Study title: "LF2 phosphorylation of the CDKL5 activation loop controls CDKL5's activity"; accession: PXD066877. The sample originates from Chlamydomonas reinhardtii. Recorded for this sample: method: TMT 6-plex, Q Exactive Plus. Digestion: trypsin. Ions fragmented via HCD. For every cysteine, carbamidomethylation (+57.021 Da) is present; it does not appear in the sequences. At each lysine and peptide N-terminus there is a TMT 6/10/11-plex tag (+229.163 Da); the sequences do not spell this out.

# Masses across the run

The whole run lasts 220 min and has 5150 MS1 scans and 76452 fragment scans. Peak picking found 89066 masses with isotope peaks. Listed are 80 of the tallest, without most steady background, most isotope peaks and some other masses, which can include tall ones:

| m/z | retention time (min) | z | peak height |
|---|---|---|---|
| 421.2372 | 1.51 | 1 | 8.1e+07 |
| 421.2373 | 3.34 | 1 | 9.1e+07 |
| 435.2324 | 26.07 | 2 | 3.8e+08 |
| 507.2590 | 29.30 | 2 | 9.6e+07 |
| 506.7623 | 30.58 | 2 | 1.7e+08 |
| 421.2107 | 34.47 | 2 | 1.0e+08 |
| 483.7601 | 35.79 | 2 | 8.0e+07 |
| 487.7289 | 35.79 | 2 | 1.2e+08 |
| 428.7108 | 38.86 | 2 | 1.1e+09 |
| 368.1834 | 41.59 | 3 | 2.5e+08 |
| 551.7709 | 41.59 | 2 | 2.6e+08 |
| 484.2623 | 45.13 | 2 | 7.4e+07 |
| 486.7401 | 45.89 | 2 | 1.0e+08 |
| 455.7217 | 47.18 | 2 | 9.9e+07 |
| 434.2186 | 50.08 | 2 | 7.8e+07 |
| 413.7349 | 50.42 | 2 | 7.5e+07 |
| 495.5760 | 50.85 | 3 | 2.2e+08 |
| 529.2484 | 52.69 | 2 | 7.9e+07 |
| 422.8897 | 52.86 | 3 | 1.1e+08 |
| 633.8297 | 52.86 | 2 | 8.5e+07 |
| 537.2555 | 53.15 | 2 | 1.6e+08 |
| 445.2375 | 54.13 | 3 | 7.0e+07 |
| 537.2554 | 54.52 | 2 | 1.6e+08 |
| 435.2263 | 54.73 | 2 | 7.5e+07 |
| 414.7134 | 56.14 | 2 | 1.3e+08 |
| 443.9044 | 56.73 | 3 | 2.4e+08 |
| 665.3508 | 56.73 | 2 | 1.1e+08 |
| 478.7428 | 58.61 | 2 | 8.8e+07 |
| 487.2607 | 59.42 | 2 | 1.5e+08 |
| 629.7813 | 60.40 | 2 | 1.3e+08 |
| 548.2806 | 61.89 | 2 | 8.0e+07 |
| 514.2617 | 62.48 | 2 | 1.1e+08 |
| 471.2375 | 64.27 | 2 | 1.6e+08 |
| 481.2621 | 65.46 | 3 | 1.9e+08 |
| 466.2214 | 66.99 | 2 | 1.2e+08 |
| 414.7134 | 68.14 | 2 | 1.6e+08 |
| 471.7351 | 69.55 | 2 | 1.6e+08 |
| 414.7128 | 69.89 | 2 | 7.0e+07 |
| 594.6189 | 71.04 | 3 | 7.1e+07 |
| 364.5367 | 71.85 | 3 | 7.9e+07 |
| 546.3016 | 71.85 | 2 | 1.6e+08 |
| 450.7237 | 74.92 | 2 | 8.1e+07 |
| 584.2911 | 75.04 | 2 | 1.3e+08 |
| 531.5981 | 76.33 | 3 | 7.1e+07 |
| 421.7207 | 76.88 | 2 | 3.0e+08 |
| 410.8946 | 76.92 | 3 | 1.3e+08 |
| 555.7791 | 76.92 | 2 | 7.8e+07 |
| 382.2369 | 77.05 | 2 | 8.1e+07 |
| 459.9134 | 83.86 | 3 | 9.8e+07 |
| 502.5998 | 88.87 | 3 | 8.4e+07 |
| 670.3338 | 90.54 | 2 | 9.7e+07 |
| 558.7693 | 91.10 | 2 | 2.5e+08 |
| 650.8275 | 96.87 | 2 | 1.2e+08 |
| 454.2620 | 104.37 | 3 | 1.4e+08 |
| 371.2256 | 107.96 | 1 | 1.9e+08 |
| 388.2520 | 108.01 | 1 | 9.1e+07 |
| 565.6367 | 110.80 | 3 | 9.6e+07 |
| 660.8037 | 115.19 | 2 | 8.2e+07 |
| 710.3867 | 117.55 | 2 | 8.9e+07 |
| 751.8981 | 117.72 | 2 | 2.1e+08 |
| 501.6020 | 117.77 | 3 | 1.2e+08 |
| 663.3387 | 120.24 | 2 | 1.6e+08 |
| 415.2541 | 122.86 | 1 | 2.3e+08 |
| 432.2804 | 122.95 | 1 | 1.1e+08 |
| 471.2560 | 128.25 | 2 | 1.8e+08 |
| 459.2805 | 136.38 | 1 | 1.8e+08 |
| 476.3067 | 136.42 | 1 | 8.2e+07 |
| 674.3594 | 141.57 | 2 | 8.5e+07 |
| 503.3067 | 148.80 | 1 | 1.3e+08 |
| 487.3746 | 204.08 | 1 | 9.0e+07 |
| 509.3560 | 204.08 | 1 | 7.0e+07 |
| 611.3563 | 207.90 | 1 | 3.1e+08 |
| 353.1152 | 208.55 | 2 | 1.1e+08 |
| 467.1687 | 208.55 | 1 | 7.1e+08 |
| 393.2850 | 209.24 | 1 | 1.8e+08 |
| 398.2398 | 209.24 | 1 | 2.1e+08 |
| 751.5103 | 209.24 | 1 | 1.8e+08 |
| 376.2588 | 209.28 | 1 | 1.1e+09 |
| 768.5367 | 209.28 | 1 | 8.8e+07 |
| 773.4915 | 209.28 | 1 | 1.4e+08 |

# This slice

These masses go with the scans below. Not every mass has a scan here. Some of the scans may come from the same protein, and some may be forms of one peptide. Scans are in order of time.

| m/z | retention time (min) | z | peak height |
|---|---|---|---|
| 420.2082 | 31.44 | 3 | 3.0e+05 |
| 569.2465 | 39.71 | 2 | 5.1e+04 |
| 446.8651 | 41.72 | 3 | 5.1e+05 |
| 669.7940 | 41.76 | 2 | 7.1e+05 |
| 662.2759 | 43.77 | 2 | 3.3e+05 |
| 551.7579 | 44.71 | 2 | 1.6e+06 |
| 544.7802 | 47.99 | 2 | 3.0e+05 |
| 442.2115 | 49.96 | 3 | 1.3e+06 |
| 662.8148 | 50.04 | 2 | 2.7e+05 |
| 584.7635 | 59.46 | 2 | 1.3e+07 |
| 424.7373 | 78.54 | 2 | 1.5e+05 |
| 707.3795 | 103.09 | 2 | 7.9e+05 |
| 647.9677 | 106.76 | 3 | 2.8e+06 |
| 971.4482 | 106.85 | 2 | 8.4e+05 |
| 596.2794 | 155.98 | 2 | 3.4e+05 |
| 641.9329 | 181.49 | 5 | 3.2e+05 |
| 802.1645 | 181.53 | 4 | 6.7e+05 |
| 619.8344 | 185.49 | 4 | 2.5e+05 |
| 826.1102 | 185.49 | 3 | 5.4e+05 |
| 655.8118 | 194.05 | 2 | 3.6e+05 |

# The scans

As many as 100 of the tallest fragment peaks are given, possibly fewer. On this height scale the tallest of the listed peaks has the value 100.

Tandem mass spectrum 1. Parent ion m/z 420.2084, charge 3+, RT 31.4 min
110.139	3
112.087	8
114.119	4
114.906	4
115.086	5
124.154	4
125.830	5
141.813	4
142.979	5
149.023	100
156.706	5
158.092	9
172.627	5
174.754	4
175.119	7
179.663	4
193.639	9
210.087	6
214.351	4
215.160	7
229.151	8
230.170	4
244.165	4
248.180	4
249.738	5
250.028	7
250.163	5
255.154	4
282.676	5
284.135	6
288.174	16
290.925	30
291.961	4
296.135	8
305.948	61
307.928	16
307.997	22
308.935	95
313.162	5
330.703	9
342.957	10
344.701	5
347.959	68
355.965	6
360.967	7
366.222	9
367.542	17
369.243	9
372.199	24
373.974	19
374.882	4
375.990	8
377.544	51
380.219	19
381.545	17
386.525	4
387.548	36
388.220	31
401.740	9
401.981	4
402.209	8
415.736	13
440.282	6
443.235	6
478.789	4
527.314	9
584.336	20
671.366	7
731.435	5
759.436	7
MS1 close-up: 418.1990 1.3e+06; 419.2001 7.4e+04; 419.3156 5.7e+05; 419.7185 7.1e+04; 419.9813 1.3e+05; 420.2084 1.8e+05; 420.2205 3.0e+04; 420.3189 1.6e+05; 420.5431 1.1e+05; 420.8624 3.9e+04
Peak identities: 112.087 immonium R-NH3, 158.092 y1-NH3, 175.119 y1, 193.639 b1^2, 230.170 tag ion, 344.701 b5^2, 380.219 b6^2, 387.548 precursor-H3PO4^3, 402.209 y4-H3PO4, 415.736 b7^2, 440.282 b2-NH3, 527.314 b3-NH3, 584.336 b4-NH3, 671.366 b5-NH3, 731.435 a6, 759.436 b6
Possible sequences:
* RASGSAASS(+79.97)R (confidence 0.35)
* RASGSAAS(+79.97)SR (confidence 0.15)
Same sequence; the site is what is uncertain.
From: Uncharacterized protein (CHLRE_12g484900v5, A0A2K3D1R4), if the peptide is right

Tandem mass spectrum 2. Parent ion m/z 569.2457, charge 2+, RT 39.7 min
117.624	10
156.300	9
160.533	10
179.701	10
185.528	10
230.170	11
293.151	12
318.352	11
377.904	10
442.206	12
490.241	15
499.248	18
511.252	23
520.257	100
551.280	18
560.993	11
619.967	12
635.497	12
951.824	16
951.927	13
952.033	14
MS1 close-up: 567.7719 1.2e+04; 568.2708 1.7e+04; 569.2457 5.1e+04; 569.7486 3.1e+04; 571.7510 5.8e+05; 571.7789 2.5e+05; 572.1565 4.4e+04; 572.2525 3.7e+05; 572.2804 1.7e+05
Peak identities: nothing assigned
Possible sequences: no reliable match

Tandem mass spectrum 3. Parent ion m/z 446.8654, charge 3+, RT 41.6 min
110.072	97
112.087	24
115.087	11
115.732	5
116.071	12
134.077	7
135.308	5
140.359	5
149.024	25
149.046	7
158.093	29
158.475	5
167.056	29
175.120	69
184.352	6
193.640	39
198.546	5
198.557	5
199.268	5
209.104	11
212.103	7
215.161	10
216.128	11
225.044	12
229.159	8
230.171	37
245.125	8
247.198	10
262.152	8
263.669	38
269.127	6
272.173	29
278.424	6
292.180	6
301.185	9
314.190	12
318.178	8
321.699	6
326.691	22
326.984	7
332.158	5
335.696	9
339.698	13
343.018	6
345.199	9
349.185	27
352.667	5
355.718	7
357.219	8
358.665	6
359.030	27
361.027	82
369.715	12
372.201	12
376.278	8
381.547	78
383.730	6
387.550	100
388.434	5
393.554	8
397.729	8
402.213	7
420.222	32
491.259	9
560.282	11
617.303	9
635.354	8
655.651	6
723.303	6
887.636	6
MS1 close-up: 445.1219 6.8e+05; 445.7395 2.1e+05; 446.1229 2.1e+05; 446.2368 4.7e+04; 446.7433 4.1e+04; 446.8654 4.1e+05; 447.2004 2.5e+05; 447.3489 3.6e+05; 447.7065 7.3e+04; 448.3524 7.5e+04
Peak identities: 112.087 immonium R-NH3, 158.093 y1-NH3, 175.120 y1, 193.640 b1^2, 229.159 b2^2, 230.171 tag ion, 245.125 y2-NH3, 262.152 y2, 263.669 b3-H3PO4^2, 292.180 b4-H3PO4^2, 332.158 y3-NH3, 349.185 y3, 402.213 y4-H2O, 420.222 y4, 491.259 y5, 560.282 y6-H3PO4, 617.303 y7-H3PO4
Possible sequences:
* RAS(+79.97)GS(+79.97)AASSR (confidence 0.98)
From: Uncharacterized protein (CHLRE_12g484900v5, A0A2K3D1R4)

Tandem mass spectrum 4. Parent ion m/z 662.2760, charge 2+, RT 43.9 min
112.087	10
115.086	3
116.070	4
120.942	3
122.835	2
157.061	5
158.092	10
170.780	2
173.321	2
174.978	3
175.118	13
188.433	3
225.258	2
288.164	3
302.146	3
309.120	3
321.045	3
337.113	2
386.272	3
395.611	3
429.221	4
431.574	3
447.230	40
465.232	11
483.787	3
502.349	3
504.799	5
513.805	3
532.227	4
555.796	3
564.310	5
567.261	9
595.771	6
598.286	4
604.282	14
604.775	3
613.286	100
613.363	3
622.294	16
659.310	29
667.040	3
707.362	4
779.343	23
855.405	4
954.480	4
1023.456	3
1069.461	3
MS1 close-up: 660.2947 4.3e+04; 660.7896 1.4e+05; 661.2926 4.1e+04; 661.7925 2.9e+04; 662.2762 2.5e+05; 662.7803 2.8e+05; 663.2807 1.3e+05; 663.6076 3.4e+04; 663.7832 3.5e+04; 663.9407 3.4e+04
Peak identities: nothing assigned
Possible sequences: unassigned

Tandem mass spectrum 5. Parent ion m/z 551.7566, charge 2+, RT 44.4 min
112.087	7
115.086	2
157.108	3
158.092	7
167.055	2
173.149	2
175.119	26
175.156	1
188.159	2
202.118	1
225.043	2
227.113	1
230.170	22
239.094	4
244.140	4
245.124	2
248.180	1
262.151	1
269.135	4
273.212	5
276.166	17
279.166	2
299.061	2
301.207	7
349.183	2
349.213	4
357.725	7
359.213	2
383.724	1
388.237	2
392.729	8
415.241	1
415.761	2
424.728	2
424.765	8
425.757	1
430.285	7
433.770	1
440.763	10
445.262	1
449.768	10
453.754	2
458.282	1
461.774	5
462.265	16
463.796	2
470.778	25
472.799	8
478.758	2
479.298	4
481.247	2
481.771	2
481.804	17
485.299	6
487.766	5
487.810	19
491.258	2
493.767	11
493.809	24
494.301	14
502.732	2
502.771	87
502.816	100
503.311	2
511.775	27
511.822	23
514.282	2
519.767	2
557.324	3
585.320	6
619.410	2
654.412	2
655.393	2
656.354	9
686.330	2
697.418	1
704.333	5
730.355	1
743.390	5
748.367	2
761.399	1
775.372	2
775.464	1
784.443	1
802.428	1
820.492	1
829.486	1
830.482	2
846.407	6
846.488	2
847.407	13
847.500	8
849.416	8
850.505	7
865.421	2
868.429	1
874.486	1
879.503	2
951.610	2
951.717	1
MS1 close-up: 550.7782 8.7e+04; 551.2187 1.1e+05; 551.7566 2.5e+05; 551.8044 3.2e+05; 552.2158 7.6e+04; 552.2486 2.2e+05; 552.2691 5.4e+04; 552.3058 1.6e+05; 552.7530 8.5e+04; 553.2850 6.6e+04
Compared with scan 3, this peptide measures about 236.08 Da lighter. The peaks in common include that scan's y1, y2, y3 and y5.
Peak identities: 112.087 immonium R-NH3, 157.108 y1-H2O, 158.092 y1-NH3, 175.119 y1, 230.170 tag ion, 244.140 y2-H2O, 245.124 y2-NH3, 262.151 y2, 273.212 a1, 301.207 b1, 349.183 y3, 388.237 b2, 445.262 b3, 491.258 y5, 502.771 precursor-H3PO4^2, 514.282 b4-H3PO4, 585.320 b5-H3PO4, 656.354 b6-H3PO4, 704.333 y8-H3PO4, 743.390 b7-H3PO4
Possible sequences:
* ASGS(+79.97)AASSR (confidence 0.98)
From: Uncharacterized protein (CHLRE_12g484900v5, A0A2K3D1R4)

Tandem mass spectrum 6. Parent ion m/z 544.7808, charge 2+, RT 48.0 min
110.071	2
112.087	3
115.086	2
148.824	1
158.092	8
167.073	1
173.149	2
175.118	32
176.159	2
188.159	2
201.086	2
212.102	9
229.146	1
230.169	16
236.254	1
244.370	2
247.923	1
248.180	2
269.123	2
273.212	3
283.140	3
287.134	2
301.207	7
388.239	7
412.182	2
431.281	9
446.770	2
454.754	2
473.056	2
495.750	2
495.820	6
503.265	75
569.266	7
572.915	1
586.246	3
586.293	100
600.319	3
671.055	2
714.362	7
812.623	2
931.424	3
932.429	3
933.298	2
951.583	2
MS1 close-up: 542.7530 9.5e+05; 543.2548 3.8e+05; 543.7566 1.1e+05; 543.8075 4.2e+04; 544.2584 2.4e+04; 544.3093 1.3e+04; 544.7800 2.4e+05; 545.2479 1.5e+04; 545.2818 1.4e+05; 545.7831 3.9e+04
Peak identities: 112.087 immonium R-NH3, 158.092 y1-NH3, 175.118 y1, 201.086 int(AE), 212.102 int(PN), 230.169 tag ion, 273.212 a1, 283.140 int(PNA), 287.134 y2-NH3, 301.207 b1, 388.239 b2, 412.182 int(PNAE), 503.265 b3, 569.266 y5-NH3, 586.293 y5, 600.319 b4, 714.362 b5
Possible sequences:
* ASDPNAER (confidence 0.99)
From: Uncharacterized protein (CHLRE_12g484900v5, A0A2K3D1R4)

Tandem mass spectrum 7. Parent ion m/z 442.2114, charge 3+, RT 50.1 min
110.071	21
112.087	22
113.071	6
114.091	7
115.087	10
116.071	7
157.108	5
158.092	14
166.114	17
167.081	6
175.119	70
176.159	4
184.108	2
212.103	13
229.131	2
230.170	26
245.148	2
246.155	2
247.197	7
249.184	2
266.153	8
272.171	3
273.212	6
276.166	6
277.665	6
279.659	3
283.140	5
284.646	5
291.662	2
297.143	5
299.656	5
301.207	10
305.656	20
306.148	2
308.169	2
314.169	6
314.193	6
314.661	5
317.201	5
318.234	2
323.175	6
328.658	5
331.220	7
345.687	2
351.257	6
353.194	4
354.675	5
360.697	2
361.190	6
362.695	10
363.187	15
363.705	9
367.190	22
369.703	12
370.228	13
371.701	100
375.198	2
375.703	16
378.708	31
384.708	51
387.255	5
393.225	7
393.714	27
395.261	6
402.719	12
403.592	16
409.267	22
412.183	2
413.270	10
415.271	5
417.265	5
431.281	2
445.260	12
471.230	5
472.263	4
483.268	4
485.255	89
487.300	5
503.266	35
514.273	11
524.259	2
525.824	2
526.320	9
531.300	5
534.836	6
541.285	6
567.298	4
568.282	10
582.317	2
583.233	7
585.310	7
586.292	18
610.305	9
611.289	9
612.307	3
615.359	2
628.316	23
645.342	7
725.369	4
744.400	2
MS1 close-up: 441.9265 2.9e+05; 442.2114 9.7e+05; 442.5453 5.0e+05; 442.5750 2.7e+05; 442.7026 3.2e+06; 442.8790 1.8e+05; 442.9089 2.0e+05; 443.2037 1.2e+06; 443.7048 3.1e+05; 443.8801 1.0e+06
Peak identities: 112.087 immonium R-NH3, 157.108 y1-H2O, 158.092 y1-NH3, 166.114 y2^2, 175.119 y1, 230.170 tag ion, 266.153 y4^2, 273.212 a1, 283.140 int(PNA), 301.207 b1, 314.169 y5-H2O^2, 314.193 y2-NH3, 314.661 y5-NH3^2, 323.175 y5^2, 331.220 y2, 362.695 y6-H2O^2, 363.187 y6-NH3^2, 370.228 b2-H3PO4, 371.701 y6^2, 412.183 int(PNAE), 471.230 int(NAER), 485.255 b3-H3PO4, 514.273 y4-NH3, 531.300 y4, 568.282 int(PNAER), 583.233 b3, 628.316 y5-NH3, 645.342 y5, 725.369 y6-NH3
Possible sequences:
* AS(+79.97)DPNAERR (confidence 0.99)
From: Uncharacterized protein (CHLRE_12g484900v5, A0A2K3D1R4)

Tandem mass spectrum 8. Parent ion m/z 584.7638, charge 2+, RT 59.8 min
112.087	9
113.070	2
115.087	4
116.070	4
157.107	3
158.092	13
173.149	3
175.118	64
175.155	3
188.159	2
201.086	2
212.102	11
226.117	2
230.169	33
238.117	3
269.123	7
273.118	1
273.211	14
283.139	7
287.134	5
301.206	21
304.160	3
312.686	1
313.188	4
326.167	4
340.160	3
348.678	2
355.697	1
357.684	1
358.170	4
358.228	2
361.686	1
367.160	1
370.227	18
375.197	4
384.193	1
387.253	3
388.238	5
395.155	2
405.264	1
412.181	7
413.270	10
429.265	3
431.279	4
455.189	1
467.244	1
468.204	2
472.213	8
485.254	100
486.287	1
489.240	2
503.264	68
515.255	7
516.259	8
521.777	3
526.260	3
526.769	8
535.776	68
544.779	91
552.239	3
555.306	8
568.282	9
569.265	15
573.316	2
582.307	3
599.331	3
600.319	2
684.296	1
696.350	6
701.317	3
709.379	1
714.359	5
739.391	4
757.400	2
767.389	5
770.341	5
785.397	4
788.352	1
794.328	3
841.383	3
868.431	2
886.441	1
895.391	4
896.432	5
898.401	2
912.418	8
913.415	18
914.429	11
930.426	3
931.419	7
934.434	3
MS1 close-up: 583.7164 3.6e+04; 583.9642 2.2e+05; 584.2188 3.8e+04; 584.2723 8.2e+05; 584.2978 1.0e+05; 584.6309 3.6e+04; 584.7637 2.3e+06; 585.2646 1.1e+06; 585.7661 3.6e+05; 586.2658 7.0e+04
Against scan 6, the neutral mass is about 79.97 Da heavier. Recurring here: scan 6's b1 and y1. Moved by the same mass: that scan's b2 to 468.204, b5 to 794.328.
Peak identities: 112.087 immonium R-NH3, 157.107 y1-H2O, 158.092 y1-NH3, 175.118 y1, 201.086 int(AE), 212.102 int(PN), 230.169 tag ion, 273.211 a1, 283.139 int(PNA), 287.134 y2-NH3, 301.206 b1, 304.160 y2, 358.170 y3-NH3, 370.227 b2-H3PO4, 375.197 y3, 412.181 int(PNAE), 468.204 b2, 472.213 y4-NH3, 485.254 b3-H3PO4, 489.240 y4, 535.776 precursor-H3PO4^2, 568.282 y5-H2O, 569.265 y5-NH3, 582.307 b4-H3PO4, 684.296 y6-NH3, 696.350 b5-H3PO4, 701.317 y6, 767.389 b6-H3PO4, 770.341 y7-H3PO4, 794.328 b5, 896.432 b7-H3PO4
Possible sequences:
* AS(+79.97)DPNAER (confidence 0.99)
From: Uncharacterized protein (CHLRE_12g484900v5, A0A2K3D1R4)

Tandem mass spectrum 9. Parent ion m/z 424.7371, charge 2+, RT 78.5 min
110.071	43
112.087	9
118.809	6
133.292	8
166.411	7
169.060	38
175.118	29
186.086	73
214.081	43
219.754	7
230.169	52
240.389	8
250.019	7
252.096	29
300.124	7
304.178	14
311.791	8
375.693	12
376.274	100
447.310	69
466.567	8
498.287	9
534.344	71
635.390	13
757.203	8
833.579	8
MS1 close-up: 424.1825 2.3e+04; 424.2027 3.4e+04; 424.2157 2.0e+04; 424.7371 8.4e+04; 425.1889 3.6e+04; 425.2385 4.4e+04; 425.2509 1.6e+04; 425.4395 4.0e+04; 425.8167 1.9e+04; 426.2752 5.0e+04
Peak identities: nothing assigned
Possible sequences: no confident match

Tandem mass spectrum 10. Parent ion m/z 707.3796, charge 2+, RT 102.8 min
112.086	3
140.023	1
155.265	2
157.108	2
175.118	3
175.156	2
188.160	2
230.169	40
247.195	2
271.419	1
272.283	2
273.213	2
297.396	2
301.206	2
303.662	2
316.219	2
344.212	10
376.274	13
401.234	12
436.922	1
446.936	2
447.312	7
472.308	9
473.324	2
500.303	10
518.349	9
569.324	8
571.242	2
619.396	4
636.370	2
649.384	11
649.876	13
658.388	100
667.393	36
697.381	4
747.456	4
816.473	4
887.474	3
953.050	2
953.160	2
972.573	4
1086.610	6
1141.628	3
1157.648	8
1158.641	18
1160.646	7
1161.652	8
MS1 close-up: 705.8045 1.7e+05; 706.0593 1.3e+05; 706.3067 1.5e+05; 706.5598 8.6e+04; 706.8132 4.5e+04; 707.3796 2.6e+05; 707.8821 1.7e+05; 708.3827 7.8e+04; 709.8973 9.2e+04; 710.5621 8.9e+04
Peak identities: 230.169 tag ion, 316.219 a1, 344.212 b1, 376.274 y1, 401.234 b2, 447.312 y2, 472.308 a3, 500.303 b3, 518.349 y3, 569.324 b4-H3PO4, 619.396 y4, 658.388 precursor-H3PO4^2, 697.381 b5-H3PO4, 747.456 y5, 816.473 y6-H3PO4, 972.573 y8-H3PO4
Possible sequences:
* NGVS(+79.97)QTAAK (confidence 0.99)
From: Uncharacterized protein (CHLRE_12g484900v5, A0A2K3D1R4)

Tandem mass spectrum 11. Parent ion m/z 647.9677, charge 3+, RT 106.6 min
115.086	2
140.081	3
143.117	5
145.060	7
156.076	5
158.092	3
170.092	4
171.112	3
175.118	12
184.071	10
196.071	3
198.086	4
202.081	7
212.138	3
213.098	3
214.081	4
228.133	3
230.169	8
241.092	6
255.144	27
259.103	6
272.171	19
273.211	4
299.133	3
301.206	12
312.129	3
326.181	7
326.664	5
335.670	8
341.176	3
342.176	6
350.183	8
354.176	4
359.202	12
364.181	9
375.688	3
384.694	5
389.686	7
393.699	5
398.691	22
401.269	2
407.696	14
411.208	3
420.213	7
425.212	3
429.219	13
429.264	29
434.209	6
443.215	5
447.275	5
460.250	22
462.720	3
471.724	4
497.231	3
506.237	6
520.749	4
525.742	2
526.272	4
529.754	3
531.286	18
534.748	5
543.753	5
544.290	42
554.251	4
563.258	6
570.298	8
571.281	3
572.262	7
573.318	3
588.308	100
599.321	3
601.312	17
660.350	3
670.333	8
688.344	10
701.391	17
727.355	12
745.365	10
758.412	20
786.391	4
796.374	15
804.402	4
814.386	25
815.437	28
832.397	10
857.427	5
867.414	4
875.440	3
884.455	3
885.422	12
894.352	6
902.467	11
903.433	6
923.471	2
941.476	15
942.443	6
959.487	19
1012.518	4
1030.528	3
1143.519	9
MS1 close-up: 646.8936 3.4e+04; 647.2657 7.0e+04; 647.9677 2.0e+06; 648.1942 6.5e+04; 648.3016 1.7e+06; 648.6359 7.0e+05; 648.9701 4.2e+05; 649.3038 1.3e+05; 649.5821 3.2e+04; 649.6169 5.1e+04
Peak identities: 143.117 int(GL-CO), 145.060 int(GS), 158.092 y1-NH3, 171.112 int(GL), 175.118 y1, 184.071 int(GSG-H2O), 202.081 int(GSG), 228.133 int(GGL), 230.169 tag ion, 255.144 y2-NH3, 259.103 int(GSGG), 272.171 y2, 273.211 a1, 301.206 b1, 342.176 y3-NH3, 359.202 y3, 401.269 a2, 429.264 b2, 460.250 y4, 531.286 y5, 544.290 b3, 570.298 y6-H2O, 571.281 y6-NH3, 573.318 a4, 588.308 y6, 601.312 b4, 660.350 a5, 670.333 b5-H2O, 688.344 b5, 701.391 y7, 727.355 b6-H2O, 745.365 b6, 758.412 y8, 814.386 b7-H3PO4, 815.437 y9, 884.455 y10-H2O, 885.422 b8-H3PO4, 894.352 b7-H2O, 902.467 y10, 941.476 y11-H2O, 942.443 b9-H3PO4, 959.487 y11, 1012.518 y12-H2O, 1030.528 y12, 1143.519 b12-H3PO4
Possible sequences:
* AQN(+0.98)GSGS(+79.97)AGSGGLGATSPR (confidence 0.90)
From: Uncharacterized protein (CHLRE_12g484900v5, A0A2K3D1R4)

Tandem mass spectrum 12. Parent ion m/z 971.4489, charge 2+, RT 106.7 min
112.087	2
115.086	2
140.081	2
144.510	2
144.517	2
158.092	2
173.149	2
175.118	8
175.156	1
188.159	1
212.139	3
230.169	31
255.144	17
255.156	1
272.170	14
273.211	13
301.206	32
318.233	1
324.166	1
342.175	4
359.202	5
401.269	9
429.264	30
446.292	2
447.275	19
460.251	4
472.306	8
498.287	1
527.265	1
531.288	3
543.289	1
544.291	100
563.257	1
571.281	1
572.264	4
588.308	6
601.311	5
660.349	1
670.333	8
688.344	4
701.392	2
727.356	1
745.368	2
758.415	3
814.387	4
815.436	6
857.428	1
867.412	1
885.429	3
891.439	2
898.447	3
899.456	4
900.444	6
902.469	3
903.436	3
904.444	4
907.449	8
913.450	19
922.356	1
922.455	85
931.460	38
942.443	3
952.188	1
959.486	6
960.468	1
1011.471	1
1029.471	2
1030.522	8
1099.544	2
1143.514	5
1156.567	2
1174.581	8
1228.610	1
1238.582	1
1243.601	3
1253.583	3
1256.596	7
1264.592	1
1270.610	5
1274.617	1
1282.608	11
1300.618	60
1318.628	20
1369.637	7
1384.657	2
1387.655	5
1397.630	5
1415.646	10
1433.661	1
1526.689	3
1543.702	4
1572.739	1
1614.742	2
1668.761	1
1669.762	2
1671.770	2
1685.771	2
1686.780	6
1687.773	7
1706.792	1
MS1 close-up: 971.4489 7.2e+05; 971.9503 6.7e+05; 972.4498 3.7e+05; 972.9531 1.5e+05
The same neutral mass as scan 11, in a different charge state and at about the same time. A modification may sit on another residue here, which would move the fragments between the two sites. Recurring here: that scan's y5, y6, y7, y8, y9, y10, y11 and y12.
Peak identities: 112.087 immonium R-NH3, 158.092 y1-NH3, 175.118 y1, 230.169 tag ion, 255.144 y2-NH3, 272.170 y2, 273.211 a1, 301.206 b1, 342.175 y3-NH3, 359.202 y3, 401.269 a2, 429.264 b2, 460.251 y4, 527.265 b3-NH3, 531.288 y5, 544.291 b3, 571.281 y6-NH3, 588.308 y6, 601.311 b4, 670.333 b5-H3PO4, 701.392 y7, 727.356 b6-H3PO4, 758.415 y8, 814.387 b7-H3PO4, 815.436 y9, 885.429 b8-H3PO4, 902.469 y10, 922.455 precursor-H3PO4^2, 942.443 b9-H3PO4, 959.486 y11, 1029.471 b10-H3PO4, 1030.522 y12, 1099.544 y13-H2O, 1143.514 b12-H3PO4, 1156.567 y14-H2O, 1174.581 y14, 1243.601 y15-H3PO4, 1256.596 b13-H3PO4, 1300.618 y16-H3PO4, 1384.657 b15-H3PO4, 1415.646 y17-H3PO4, 1543.702 y18-H3PO4, 1572.739 b17-H3PO4
Possible sequences:
* AQN(+0.98)GS(+79.97)GSAGSGGLGATSPR (confidence 0.90)
From: Uncharacterized protein (CHLRE_12g484900v5, A0A2K3D1R4)

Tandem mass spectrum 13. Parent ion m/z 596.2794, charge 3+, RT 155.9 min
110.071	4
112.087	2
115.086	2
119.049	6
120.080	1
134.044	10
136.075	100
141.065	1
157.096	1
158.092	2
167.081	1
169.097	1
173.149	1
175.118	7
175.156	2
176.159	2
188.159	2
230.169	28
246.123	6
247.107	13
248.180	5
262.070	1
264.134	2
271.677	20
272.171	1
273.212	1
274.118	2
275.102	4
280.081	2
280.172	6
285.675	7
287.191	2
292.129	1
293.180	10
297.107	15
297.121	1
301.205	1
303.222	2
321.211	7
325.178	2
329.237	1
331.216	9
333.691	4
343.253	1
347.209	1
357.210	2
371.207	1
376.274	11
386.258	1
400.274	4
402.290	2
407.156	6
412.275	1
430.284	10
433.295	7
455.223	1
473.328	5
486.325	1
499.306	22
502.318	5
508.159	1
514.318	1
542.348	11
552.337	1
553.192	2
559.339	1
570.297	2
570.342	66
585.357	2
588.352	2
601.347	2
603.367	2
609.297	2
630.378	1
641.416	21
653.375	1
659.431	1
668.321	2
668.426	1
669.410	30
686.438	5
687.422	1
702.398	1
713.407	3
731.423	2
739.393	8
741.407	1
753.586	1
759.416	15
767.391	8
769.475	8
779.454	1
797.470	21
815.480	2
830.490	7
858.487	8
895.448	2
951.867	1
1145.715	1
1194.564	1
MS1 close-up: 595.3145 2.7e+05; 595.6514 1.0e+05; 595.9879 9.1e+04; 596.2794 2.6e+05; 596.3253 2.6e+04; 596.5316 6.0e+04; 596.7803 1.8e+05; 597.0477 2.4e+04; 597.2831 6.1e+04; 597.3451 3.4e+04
Peak identities: nothing assigned
Possible sequences: no confident match

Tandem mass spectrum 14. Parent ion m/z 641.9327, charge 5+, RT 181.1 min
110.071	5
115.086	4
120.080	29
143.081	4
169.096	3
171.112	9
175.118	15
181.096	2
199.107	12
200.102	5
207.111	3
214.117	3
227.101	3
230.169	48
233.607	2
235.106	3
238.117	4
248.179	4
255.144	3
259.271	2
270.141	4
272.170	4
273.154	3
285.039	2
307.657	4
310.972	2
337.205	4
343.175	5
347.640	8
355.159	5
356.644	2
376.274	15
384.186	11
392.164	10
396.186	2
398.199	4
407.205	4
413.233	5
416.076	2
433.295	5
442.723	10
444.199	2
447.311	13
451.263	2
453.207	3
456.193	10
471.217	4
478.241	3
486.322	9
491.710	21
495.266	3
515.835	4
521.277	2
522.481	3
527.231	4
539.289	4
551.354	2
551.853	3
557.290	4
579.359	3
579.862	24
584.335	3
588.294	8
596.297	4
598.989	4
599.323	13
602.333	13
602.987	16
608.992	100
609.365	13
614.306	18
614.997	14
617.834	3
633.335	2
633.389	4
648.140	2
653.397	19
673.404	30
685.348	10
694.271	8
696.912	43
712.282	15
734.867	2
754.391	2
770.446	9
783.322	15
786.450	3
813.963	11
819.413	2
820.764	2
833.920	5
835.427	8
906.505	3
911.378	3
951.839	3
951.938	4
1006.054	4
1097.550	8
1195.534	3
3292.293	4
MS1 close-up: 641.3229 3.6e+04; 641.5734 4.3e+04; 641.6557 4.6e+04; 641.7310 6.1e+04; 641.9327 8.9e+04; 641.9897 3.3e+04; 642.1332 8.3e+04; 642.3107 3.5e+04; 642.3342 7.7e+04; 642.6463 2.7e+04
Peak identities: 120.080 immonium F, 214.117 int(AAA), 230.169 tag ion, 270.141 int(APT), 337.205 y4^2, 376.274 y1, 384.186 int(PTGQ), 413.233 b3-H3PO4, 447.311 y2, 471.217 int(PTGQS), 486.322 int(GAK), 515.835 y5^2, 551.354 y6^2, 551.853 y6^2 iso1, 557.290 b5-H3PO4, 579.862 y7^2, 614.306 b6-H3PO4, 633.389 int(FGAK), 653.397 y8^2, 673.404 y4, 685.348 b7-H3PO4, 694.271 b6-H2O, 696.912 y9^2, 712.282 b6, 770.446 y10^2, 783.322 b7, 813.963 y11^2, 906.505 y13^2, 911.378 b8, 1097.550 b12-H3PO4, 1195.534 b12
Possible sequences:
* GGS(+79.97)GSGAQAAAAPTGQSFSFGAKPEAK with an M+1 precursor (confidence 0.95)
From: Uncharacterized protein (CHLRE_12g484900v5, A0A2K3D1R4)

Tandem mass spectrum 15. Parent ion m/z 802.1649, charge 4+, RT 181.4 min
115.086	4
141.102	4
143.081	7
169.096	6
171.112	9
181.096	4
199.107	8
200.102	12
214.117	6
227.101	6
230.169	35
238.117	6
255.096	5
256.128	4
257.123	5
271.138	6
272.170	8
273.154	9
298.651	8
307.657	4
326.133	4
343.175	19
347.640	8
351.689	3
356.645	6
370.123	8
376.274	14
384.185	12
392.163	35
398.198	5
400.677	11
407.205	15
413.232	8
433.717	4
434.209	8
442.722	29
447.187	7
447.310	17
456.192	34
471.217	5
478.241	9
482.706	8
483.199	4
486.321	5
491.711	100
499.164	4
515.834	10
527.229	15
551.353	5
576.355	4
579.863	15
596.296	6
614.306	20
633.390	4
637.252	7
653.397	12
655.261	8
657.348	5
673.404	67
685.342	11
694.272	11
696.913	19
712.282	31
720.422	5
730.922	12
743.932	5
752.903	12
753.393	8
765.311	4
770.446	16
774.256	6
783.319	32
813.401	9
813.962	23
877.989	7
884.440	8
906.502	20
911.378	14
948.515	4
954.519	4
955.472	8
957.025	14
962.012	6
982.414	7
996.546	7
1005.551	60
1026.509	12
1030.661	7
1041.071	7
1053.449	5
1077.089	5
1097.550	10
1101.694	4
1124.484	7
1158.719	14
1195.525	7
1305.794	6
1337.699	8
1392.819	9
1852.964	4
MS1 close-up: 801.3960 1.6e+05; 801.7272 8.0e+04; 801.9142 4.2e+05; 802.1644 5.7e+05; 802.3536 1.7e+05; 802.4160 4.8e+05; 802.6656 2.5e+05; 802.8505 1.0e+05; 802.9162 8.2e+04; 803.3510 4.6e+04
Peak identities: 115.086 int(AA-CO), 141.102 int(AP-CO), 143.081 int(AA), 169.096 int(AP), 171.112 int(PT-CO), 181.096 int(PT-H2O), 199.107 int(PT), 200.102 int(AQ), 214.117 int(AAA), 227.101 int(PE), 230.169 tag ion, 238.117 int(PTG-H2O), 256.128 int(PTG), 257.123 int(GAQ), 271.138 int(AQA), 376.274 y1, 384.185 int(PTGQ), 413.232 b3-H3PO4, 447.310 y2, 471.217 int(PTGQS), 486.321 int(GAK), 515.834 y5^2, 551.353 y6^2, 576.355 y3, 579.863 y7^2, 614.306 b6-H3PO4, 633.390 int(FGAK), 637.252 b5-H2O, 653.397 y8^2, 655.261 b5, 673.404 y4, 685.342 b7-H3PO4, 694.272 b6-H2O, 696.913 y9^2, 712.282 b6, 765.311 b7-H2O, 770.446 y10^2, 783.319 b7, 813.401 b8-H3PO4, 813.962 y11^2, 877.989 y12^2, 884.440 b9-H3PO4, 906.502 y13^2, 911.378 b8, 948.515 y14-NH3^2, 955.472 b10-H3PO4, 957.025 y14^2, 982.414 b9, 996.546 y15-H2O^2, 1005.551 y15^2, 1026.509 b11-H3PO4, 1030.661 y5, 1041.071 y16^2, 1053.449 b10, 1097.550 b12-H3PO4, 1101.694 y6, 1124.484 b11, 1158.719 y7, 1195.525 b12, 1305.794 y8, 1392.819 y9
Possible sequences:
* GGS(+79.97)GSGAQAAAAPTGQSFSFGAKPEAK with an M+1 precursor (confidence 0.99)
From: Uncharacterized protein (CHLRE_12g484900v5, A0A2K3D1R4)

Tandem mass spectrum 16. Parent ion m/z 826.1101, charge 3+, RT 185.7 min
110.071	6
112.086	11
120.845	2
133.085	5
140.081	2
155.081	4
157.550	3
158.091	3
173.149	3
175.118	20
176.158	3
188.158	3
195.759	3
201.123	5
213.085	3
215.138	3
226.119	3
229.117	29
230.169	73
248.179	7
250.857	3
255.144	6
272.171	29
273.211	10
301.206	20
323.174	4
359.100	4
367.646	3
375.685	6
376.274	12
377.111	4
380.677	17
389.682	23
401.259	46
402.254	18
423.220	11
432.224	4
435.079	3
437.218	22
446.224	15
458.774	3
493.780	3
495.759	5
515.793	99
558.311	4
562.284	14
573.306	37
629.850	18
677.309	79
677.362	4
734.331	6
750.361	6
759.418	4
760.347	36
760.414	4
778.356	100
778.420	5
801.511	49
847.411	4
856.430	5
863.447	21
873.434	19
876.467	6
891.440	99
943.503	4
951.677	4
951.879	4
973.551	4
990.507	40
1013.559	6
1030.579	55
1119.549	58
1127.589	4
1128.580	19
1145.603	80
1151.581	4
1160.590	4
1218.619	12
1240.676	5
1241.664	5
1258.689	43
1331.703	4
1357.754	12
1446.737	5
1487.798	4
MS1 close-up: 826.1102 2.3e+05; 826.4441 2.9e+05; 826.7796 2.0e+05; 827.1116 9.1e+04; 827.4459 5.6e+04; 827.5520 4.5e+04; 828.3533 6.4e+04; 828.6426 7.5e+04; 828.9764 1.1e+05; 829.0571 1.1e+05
Peak identities: 112.086 immonium R-NH3, 158.091 y1-NH3, 175.118 y1, 201.123 int(VE-CO), 215.138 int(TI), 229.117 int(VE), 230.169 tag ion, 255.144 y2-NH3, 272.171 y2, 273.211 a1, 301.206 b1, 359.100 int(TCD-H2O), 377.111 int(TCD), 401.259 y5^2, 402.254 b2, 458.774 y6^2, 515.793 y8^2, 562.284 b3, 677.309 b4, 750.361 a5, 760.347 b5-H2O, 778.356 b5, 801.511 y5, 863.447 a6, 873.434 b6-H2O, 891.440 b6, 973.551 y7, 990.507 b7, 1013.559 y8-NH3, 1030.579 y8, 1119.549 b8, 1127.589 y9-NH3, 1218.619 b9, 1240.676 y10-NH3, 1331.703 b10
Possible sequences:
* ATCDTIVEVLNGGDATKPR with an M+1 precursor (confidence 0.90)
From: Uncharacterized protein (CHLRE_09g392867v5, A0A2K3DCH9)

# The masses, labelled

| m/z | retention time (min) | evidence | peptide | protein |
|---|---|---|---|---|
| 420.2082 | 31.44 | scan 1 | RASGSAASS(+79.97)R (only a guess) | Uncharacterized protein (A0A2K3D1R4), if the peptide is right |
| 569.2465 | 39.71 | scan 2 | not assigned | - |
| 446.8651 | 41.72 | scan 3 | RAS(+79.97)GS(+79.97)AASSR | Uncharacterized protein (A0A2K3D1R4) |
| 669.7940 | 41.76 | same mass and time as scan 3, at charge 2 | RAS(+79.97)GS(+79.97)AASSR | Uncharacterized protein (A0A2K3D1R4) |
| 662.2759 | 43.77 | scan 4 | not assigned | - |
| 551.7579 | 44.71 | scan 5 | ASGS(+79.97)AASSR | Uncharacterized protein (A0A2K3D1R4) |
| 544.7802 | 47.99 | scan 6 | ASDPNAER | Uncharacterized protein (A0A2K3D1R4) |
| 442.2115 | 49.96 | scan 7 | AS(+79.97)DPNAERR | Uncharacterized protein (A0A2K3D1R4) |
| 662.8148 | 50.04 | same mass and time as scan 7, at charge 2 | AS(+79.97)DPNAERR | Uncharacterized protein (A0A2K3D1R4) |
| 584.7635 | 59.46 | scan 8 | AS(+79.97)DPNAER | Uncharacterized protein (A0A2K3D1R4) |
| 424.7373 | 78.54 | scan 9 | not assigned | - |
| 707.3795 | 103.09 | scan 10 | NGVS(+79.97)QTAAK | Uncharacterized protein (A0A2K3D1R4) |
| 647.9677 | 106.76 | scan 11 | AQN(+0.98)GSGS(+79.97)AGSGGLGATSPR | Uncharacterized protein (A0A2K3D1R4) |
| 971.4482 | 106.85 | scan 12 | AQN(+0.98)GS(+79.97)GSAGSGGLGATSPR | Uncharacterized protein (A0A2K3D1R4) |
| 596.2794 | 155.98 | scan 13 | not assigned | - |
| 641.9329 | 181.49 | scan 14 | GGS(+79.97)GSGAQAAAAPTGQSFSFGAKPEAK with an M+1 precursor | Uncharacterized protein (A0A2K3D1R4) |
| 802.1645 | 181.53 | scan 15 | GGS(+79.97)GSGAQAAAAPTGQSFSFGAKPEAK with an M+1 precursor | Uncharacterized protein (A0A2K3D1R4) |
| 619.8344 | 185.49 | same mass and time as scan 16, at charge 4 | ATCDTIVEVLNGGDATKPR with an M+1 precursor | Uncharacterized protein (A0A2K3DCH9) |
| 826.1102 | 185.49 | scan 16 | ATCDTIVEVLNGGDATKPR with an M+1 precursor | Uncharacterized protein (A0A2K3DCH9) |
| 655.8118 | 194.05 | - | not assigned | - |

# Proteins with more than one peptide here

- Scans 3, 5, 6, 7, 8, 10, 11, 12, 14 and 15: 7 peptides of Uncharacterized protein (CHLRE_12g484900v5, A0A2K3D1R4). These scans cover residues 286-358 of its 547 residues. Scan 1 may belong here too.